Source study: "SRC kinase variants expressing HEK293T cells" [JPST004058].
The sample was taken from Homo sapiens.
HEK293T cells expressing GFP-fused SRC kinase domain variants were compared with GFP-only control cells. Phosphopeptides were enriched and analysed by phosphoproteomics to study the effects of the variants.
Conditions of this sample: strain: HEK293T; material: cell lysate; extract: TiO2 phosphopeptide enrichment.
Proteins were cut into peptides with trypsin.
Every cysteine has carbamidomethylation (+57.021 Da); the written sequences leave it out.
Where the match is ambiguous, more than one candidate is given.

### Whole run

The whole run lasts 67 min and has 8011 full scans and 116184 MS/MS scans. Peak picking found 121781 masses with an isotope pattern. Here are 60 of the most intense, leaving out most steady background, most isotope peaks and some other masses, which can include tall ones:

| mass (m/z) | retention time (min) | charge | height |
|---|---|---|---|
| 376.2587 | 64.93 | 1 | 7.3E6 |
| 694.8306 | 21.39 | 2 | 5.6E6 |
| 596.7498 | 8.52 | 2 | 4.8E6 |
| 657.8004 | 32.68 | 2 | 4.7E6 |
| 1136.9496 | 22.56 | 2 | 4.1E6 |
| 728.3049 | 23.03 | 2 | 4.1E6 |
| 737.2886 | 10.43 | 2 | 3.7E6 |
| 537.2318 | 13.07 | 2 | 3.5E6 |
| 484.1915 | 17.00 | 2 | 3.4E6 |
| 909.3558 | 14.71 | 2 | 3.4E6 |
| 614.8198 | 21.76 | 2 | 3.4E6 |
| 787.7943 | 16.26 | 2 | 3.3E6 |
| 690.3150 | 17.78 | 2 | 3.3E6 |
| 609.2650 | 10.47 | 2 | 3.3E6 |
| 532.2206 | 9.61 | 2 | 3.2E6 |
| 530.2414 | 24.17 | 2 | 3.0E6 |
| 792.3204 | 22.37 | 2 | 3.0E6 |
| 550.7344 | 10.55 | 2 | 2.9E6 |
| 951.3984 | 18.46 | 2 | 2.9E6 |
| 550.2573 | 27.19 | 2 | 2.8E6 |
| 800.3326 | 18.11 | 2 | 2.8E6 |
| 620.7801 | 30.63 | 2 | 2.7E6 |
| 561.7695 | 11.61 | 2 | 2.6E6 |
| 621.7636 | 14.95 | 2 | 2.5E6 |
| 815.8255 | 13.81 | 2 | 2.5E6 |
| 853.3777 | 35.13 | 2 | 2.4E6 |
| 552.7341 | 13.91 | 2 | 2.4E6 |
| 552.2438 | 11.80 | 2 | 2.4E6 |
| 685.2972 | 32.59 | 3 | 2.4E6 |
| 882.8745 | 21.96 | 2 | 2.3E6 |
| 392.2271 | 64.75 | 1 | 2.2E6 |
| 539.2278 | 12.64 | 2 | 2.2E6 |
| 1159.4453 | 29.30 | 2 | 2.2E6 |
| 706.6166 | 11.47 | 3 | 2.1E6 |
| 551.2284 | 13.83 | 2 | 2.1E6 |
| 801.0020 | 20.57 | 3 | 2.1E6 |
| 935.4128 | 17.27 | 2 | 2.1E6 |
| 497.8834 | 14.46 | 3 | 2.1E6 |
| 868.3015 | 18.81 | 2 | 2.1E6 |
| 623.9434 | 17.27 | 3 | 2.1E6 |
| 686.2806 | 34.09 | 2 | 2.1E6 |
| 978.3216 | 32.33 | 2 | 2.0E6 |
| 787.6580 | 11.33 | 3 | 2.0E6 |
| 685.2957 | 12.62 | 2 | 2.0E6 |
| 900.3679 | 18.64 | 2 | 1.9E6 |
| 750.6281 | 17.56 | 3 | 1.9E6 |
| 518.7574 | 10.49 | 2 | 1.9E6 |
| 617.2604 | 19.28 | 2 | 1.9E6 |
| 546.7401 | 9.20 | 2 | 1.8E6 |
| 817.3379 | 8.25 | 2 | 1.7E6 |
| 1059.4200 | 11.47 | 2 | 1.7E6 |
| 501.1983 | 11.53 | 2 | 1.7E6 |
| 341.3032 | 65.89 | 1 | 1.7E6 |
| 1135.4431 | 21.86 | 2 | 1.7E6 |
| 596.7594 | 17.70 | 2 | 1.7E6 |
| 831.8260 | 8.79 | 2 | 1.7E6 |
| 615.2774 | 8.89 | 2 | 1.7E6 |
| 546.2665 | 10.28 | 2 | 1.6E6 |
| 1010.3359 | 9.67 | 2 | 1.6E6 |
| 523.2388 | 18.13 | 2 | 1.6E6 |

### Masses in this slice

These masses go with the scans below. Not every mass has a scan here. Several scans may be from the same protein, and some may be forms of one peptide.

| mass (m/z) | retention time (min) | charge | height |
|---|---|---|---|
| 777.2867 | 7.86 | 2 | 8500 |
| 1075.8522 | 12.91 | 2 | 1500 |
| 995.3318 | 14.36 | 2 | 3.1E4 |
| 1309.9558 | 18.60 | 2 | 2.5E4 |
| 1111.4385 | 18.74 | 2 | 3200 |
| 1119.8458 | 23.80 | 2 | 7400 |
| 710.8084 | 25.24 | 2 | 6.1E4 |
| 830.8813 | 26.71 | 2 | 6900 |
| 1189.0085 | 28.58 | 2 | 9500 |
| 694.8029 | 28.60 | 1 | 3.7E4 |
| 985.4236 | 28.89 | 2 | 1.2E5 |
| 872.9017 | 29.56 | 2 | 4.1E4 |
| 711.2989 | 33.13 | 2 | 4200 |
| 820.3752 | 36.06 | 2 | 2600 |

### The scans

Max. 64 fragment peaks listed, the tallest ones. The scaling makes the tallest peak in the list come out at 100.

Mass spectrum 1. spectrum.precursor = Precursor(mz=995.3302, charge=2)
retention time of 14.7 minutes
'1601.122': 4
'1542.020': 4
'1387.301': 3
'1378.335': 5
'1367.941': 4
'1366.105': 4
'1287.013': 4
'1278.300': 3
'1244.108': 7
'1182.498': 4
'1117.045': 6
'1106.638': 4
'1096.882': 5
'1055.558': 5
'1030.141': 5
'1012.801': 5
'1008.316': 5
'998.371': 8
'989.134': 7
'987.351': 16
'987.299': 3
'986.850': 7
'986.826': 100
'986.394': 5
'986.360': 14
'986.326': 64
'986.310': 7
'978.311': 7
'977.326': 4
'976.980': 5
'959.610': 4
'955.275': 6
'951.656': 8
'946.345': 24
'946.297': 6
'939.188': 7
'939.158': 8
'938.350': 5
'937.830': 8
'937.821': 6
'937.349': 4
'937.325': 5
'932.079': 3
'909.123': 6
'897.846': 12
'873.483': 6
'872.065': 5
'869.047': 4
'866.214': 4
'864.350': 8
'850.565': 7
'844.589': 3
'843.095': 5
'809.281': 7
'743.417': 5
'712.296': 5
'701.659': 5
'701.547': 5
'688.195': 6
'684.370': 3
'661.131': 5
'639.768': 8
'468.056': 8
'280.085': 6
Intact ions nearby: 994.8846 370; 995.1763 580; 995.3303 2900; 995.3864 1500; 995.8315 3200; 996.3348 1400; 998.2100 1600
Peak identities:
- 946.345: prec-H3PO4 2+
- 986.326: prec-H2O 2+
- 986.394: y8
- 986.826: prec-NH3 2+
First choice: M(ox)EEGGSDS(ph)DSSEEEYSR (confidence 0.25); else M(ox)EEGGS(ph)DSDSSEEEYSR (confidence 0.10); else M(ox)EEGGSDSDSSEEEYS(ph)R (confidence 0.05); else anything else (confidence 0.60)
Localization is not certain.

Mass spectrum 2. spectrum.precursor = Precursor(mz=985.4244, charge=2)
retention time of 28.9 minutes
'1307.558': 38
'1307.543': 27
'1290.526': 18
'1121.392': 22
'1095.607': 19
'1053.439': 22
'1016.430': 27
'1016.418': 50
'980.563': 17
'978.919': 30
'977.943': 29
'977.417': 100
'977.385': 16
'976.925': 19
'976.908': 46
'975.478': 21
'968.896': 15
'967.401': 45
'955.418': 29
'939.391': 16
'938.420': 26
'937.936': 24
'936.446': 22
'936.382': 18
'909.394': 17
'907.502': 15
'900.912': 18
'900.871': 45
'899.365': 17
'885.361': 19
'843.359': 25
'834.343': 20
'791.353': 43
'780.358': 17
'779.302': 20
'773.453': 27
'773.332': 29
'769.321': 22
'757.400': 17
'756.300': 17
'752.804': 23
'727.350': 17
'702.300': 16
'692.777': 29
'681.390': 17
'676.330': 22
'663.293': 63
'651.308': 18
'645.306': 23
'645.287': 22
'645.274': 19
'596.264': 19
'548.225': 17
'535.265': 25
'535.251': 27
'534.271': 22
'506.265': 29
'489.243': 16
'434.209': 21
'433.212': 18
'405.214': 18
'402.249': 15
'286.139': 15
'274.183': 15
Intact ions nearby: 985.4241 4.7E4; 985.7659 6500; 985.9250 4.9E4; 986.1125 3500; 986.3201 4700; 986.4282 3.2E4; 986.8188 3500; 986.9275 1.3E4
Peak identities:
- 274.183: y2
- 286.139: b3
- 402.249: y4
- 405.214: a4
- 433.212: b4
- 645.274: y5
- 645.287: b6-H2O
- 663.293: b6
- 756.300: y6-NH3
- 769.321: y12 2+
- 773.332: y6
- 791.353: b7
- 834.343: y13-NH3 2+
- 885.361: y7-NH3
- 936.446: prec-H3PO4 2+
- 976.908: prec-NH3 2+
- 977.417: prec-NH3 2+ isotope
- 1016.418: y8
- 1290.526: y10-NH3
- 1307.543: y10
- 1307.558: b11-H2O
First choice: VADFTEQYNEQY(ph)GAVR (confidence 0.99)

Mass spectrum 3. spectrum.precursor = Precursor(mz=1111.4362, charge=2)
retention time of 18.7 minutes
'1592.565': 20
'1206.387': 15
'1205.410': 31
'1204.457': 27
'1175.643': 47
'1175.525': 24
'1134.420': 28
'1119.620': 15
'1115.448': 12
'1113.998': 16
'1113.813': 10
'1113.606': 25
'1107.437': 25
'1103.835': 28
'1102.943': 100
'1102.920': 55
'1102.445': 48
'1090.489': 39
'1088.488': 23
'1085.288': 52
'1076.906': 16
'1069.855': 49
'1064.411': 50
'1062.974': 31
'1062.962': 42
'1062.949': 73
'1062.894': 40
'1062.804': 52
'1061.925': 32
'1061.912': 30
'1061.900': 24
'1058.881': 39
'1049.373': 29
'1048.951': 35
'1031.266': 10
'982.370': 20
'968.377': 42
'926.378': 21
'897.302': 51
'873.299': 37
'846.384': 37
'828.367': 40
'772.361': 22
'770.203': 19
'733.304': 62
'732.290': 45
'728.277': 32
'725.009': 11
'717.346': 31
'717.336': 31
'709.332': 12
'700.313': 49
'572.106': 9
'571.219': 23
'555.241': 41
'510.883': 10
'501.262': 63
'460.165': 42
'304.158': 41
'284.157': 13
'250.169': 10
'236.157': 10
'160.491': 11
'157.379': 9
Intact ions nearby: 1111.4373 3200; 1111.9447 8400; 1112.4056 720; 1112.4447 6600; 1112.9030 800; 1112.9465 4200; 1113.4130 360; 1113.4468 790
Peak identities:
- 304.158: y2
- 460.165: int. NESE
- 501.262: b5
- 700.313: b7-NH3
- 717.346: b7
- 828.367: b8-H2O
- 846.384: b8
- 873.299: y7
- 1088.488: b10
- 1102.445: prec-H2O 2+
- 1102.920: prec-NH3 2+
- 1102.943: prec-H2O 2+ isotope
- 1175.525: b11
- 1592.565: y14
First choice: SSLVNESENQSSSSDS(ph)EAER (confidence 0.65); else SSLVNESENQSSSS(ph)DSEAER (confidence 0.10); else SSLVNESENQSS(ph)SSDSEAER (confidence 0.05); else SSLVNESENQSSS(ph)SDSEAER (confidence 0.05)
Localization is not certain.

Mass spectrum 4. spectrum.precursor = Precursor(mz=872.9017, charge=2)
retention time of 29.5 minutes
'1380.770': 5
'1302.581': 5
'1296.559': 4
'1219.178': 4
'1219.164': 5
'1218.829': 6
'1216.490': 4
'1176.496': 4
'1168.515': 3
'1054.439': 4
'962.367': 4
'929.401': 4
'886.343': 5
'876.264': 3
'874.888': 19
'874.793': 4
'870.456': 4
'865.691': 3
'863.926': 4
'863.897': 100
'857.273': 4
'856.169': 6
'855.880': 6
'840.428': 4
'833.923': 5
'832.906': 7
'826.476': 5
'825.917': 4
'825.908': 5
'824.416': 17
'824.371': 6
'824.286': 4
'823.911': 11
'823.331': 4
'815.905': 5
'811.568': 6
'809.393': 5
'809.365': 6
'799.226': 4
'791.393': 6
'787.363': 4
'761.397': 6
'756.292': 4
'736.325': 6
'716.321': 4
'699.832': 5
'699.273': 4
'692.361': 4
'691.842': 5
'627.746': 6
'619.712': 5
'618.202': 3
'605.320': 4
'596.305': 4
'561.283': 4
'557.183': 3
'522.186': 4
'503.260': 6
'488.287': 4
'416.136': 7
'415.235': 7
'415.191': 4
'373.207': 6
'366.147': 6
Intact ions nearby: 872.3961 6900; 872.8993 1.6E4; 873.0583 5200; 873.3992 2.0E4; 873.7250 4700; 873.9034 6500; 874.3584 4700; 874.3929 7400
Peak identities:
- 503.260: b5
- 605.320: y5
- 823.911: prec-H3PO4 2+
- 824.416: prec-H3PO4 2+ isotope
- 863.897: prec-H2O 2+
First choice: ARTSST(ph)DEVLSLEEK (confidence 0.15); else ARTSSTDEVLS(ph)LEEK (confidence 0.10); else anything else (confidence 0.75)
Localization is not certain.

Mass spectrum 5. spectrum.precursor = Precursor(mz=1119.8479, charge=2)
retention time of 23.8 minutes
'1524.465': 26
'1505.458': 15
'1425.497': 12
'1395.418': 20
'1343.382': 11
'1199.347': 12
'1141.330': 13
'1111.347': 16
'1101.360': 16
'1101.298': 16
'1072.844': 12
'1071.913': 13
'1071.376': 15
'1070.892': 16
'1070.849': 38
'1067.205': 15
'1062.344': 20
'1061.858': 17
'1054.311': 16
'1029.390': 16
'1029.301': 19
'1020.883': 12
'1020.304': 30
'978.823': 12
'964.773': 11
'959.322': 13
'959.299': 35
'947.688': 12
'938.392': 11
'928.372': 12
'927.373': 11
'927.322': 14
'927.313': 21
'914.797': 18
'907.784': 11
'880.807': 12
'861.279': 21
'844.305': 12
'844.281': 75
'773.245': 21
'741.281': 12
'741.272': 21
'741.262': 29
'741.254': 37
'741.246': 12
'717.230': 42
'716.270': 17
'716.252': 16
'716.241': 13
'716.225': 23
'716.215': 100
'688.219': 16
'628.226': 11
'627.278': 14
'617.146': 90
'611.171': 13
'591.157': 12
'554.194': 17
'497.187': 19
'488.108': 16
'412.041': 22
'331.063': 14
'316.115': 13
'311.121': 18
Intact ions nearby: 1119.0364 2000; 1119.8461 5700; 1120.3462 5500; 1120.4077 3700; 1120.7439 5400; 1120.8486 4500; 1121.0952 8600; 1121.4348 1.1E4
Peak identities:
- 311.121: y2
- 316.115: int. EGE
- 331.063: a2
- 488.108: b3
- 497.187: y4
- 617.146: b4
- 688.219: a5
- 716.215: b5
- 741.254: y6
- 773.245: b6
- 844.281: b7
- 927.322: y8
- 959.299: b8
- 1070.849: prec-H3PO4 2+
- 1111.347: prec-NH3 2+
- 1395.418: y12
- 1425.497: y14-H3PO4
- 1505.458: y14-H2O
First choice: DY(ph)EEVGADS(ph)ADGEDEGEEY (confidence 0.99)

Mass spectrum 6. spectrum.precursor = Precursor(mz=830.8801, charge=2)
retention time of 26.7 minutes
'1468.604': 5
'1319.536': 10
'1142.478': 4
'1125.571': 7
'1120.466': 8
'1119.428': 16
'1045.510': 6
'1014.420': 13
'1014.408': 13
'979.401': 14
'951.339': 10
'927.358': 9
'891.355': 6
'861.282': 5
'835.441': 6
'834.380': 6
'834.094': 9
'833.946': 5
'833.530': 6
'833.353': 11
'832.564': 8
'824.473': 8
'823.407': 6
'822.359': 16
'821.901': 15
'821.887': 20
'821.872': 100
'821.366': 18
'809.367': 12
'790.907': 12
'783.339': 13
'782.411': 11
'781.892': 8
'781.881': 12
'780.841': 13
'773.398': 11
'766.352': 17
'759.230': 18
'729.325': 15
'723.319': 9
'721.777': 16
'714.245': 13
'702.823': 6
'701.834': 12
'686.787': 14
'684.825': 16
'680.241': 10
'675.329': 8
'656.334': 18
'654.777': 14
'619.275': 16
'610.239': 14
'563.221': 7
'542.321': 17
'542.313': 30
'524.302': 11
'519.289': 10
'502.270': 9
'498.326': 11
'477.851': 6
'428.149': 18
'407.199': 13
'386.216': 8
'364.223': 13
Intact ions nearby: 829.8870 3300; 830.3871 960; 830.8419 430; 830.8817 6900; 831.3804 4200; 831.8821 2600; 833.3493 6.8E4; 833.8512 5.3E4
Peak identities:
- 519.289: b4
- 524.302: y4-H2O
- 542.313: y4
- 563.221: y8-NH3 2+
- 619.275: y9-H2O 2+
- 684.825: y10 2+
- 766.352: y11 2+
- 781.892: prec-H3PO4 2+
- 821.872: prec-H2O 2+
- 822.359: prec-NH3 2+
- 1014.420: y7
- 1119.428: b8
- 1142.478: y8
- 1468.604: b11-H2O
First choice: EYLLQY(ph)NDPNRR (confidence 0.90)

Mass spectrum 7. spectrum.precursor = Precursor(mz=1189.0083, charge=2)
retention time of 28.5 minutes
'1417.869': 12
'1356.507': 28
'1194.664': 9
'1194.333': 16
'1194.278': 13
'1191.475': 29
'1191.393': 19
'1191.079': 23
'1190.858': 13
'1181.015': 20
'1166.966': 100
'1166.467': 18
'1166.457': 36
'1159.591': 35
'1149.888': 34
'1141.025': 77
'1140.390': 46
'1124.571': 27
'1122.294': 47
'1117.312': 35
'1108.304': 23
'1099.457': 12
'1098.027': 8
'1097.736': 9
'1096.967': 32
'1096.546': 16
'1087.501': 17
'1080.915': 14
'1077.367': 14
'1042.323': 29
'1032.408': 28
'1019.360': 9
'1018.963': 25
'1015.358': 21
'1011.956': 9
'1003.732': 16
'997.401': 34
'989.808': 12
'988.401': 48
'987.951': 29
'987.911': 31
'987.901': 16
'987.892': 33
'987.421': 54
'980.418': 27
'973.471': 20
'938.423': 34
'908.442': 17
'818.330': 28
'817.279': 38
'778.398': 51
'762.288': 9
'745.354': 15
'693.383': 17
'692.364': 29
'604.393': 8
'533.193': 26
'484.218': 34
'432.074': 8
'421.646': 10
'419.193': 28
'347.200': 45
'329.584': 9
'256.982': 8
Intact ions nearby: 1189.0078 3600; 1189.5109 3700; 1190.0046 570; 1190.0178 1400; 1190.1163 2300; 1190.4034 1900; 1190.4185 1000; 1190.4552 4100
Peak identities:
- 419.193: b4
- 745.354: b7
- 778.398: y8
- 1087.501: b10
- 1096.967: y20 2+
First choice: SPAYTPQNLDSES(ph)ESGSSIAEK (confidence 0.30); else SPAYTPQNLDS(ph)ESESGSSIAEK (confidence 0.25); else anything else (confidence 0.45)
Localization is not certain.

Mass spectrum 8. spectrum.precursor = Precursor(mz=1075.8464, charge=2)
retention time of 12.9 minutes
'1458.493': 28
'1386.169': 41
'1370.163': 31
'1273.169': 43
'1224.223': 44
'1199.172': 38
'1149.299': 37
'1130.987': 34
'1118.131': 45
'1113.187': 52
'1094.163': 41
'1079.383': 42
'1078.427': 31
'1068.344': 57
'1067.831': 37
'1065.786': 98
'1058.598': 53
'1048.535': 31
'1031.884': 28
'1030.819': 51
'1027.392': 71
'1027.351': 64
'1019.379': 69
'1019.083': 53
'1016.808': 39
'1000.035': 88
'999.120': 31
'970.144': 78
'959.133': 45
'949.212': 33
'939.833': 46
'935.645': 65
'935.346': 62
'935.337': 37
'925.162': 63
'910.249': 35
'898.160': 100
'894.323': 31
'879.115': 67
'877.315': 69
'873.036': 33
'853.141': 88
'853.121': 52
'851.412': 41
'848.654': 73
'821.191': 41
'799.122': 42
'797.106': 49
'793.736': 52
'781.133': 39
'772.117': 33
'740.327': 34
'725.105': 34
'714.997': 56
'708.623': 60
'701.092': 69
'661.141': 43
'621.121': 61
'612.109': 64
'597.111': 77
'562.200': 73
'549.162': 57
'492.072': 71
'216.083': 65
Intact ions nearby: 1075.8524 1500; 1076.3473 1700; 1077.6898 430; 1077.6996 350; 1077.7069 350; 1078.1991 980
Peak identities: no ion series assigned
First choice: none found

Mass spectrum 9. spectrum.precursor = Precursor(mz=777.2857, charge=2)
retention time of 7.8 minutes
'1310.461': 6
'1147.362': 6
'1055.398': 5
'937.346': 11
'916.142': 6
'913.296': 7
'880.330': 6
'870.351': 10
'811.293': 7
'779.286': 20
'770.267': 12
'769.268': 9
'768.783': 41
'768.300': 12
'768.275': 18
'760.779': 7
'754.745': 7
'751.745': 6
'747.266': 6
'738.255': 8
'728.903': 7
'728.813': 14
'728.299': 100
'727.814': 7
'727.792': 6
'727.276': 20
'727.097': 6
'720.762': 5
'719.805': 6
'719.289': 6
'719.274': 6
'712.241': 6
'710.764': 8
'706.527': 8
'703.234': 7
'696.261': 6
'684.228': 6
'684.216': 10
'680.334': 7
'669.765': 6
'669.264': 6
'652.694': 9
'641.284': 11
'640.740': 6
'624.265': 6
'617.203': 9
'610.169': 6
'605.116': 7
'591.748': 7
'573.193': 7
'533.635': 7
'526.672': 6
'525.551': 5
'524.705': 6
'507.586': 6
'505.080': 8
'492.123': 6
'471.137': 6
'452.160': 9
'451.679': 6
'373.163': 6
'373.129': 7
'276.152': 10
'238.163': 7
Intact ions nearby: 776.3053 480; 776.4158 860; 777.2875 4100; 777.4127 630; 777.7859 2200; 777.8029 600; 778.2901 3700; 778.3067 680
Peak identities:
- 451.679: b9-H3PO4 2+
- 573.193: b10-H2O 2+
- 591.748: y10-H3PO4 2+
- 640.740: y10 2+
- 641.284: y5
- 684.228: b6
- 696.261: y11-H2O 2+
- 728.299: prec-H3PO4 2+
- 768.275: prec-H2O 2+
- 768.783: prec-NH3 2+
- 870.351: y7
- 913.296: b8
First choice: GSEKS(ph)DDNSYDEK (confidence 0.85); else anything else (confidence 0.15)

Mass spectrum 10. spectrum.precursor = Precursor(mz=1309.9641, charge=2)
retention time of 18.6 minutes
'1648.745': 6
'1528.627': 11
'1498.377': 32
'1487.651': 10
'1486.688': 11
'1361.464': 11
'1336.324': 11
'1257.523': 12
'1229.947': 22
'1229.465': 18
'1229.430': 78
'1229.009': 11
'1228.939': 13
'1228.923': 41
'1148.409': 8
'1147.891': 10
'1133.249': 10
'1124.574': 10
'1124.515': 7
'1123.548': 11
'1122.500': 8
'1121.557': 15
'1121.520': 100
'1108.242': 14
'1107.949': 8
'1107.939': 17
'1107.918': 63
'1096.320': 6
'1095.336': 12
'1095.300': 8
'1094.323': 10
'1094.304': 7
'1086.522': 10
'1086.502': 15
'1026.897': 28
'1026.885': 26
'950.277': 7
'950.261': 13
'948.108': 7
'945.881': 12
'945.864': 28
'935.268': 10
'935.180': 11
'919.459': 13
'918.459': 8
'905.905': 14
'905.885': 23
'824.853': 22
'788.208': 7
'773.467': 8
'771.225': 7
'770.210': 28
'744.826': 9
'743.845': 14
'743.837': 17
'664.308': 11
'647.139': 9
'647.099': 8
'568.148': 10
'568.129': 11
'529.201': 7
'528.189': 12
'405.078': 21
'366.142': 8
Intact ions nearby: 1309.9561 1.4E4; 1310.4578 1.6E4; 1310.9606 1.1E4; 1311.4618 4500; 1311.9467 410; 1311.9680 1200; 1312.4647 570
Peak identities: no ion series assigned
First choice: unidentified

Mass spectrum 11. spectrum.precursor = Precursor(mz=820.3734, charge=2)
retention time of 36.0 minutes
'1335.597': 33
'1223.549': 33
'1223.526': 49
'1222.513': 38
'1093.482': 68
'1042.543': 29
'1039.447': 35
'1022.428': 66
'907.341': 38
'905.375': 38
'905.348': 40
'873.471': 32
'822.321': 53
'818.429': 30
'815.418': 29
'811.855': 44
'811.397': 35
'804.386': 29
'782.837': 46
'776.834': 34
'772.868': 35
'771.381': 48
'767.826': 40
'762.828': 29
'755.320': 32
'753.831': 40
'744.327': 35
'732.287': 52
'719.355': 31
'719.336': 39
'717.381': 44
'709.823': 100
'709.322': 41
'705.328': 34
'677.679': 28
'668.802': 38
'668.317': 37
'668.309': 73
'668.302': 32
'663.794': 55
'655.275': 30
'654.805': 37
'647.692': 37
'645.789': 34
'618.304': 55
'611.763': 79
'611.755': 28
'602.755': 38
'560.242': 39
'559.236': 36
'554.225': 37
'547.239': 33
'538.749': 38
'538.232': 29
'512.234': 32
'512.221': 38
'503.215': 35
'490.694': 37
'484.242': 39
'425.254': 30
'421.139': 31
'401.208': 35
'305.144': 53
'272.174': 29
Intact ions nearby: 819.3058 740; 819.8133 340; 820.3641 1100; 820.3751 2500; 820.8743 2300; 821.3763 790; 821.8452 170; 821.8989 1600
Peak identities:
- 305.144: y3
- 401.208: y4-NH3
- 503.215: b8-NH3 2+
- 538.232: b9-H2O 2+
- 547.239: b9 2+
- 602.755: b10-H2O 2+
- 611.763: b10 2+
- 618.304: y6
- 668.302: b11 2+
- 668.802: b11 2+ isotope
- 709.823: b12-H2O 2+
- 717.381: y7
- 771.381: prec-H3PO4 2+
- 811.855: prec-NH3 2+
- 818.429: y8
- 822.321: b6
- 905.348: b7-H2O
- 1022.428: b8
- 1042.543: y10-NH3
- 1093.482: b9
- 1222.513: b10
- 1223.526: b10 isotope
- 1335.597: b11
First choice: AY(ph)HEQLTVAEITNA (confidence 0.75); else anything else (confidence 0.25)

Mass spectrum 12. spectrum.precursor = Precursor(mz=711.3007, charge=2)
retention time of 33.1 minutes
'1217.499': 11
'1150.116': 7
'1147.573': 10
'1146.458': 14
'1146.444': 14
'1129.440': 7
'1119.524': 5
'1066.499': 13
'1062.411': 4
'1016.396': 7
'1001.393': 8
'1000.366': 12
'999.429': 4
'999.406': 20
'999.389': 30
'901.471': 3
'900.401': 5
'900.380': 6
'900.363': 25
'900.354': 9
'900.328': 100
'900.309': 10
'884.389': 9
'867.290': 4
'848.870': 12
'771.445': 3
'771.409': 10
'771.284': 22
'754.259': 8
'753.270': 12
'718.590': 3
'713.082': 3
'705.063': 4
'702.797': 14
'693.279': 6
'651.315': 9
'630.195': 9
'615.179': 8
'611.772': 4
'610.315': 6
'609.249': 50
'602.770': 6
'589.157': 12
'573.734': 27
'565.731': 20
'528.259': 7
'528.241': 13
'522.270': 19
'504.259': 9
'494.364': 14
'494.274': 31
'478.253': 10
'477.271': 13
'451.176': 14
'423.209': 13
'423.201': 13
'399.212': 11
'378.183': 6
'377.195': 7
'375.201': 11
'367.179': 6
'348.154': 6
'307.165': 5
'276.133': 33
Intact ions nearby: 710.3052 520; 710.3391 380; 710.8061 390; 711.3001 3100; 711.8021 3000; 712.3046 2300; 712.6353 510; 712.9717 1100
Peak identities:
- 276.133: b3
- 399.212: y3
- 423.201: b4
- 494.274: a5
- 504.259: b5-H2O
- 522.270: b5
- 528.259: y4
- 573.734: y8 2+
- 589.157: int. EY(ph)ES
- 609.249: y9 2+
- 651.315: b6
- 702.797: prec-NH3 2+
- 753.270: y5-H2O
- 754.259: y5-NH3
- 771.284: y5
- 900.328: y6
- 999.389: y7
- 1129.440: y8-NH3
- 1146.458: y8
- 1217.499: y9
First choice: GFAFVEY(ph)ESHR (confidence 0.99)

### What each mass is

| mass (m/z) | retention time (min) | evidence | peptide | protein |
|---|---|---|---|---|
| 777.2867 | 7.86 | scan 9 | GSEKS(ph)DDNSYDEK | SARS1 |
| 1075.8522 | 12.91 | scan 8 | not assigned | - |
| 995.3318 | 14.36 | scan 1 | M(ox)EEGGSDS(ph)DSSEEEYSR (only a guess) | TRMT10A, if the peptide is right |
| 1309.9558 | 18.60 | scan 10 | not assigned | - |
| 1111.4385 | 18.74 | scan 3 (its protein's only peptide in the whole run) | SSLVNESENQSSSSDS(ph)EAER (site uncertain) | TCF7L1 (rests on one peptide) |
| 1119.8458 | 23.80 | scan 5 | DY(ph)EEVGADS(ph)ADGEDEGEEY | TUBA1C |
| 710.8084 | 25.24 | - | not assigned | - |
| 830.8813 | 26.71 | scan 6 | EYLLQY(ph)NDPNRR | NDUFB4 |
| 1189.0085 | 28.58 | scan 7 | SPAYTPQNLDSES(ph)ESGSSIAEK (only a guess) | MED1, if the peptide is right |
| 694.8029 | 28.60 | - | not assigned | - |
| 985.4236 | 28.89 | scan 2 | VADFTEQYNEQY(ph)GAVR | RBM4B |
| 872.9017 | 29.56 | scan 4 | ARTSST(ph)DEVLSLEEK (only a guess) | TCF3, if the peptide is right |
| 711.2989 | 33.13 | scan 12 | GFAFVEY(ph)ESHR | RBM47 (or a close relative) |
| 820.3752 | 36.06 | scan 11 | AY(ph)HEQLTVAEITNA (uncertain) | TUBA1C, if the peptide is right |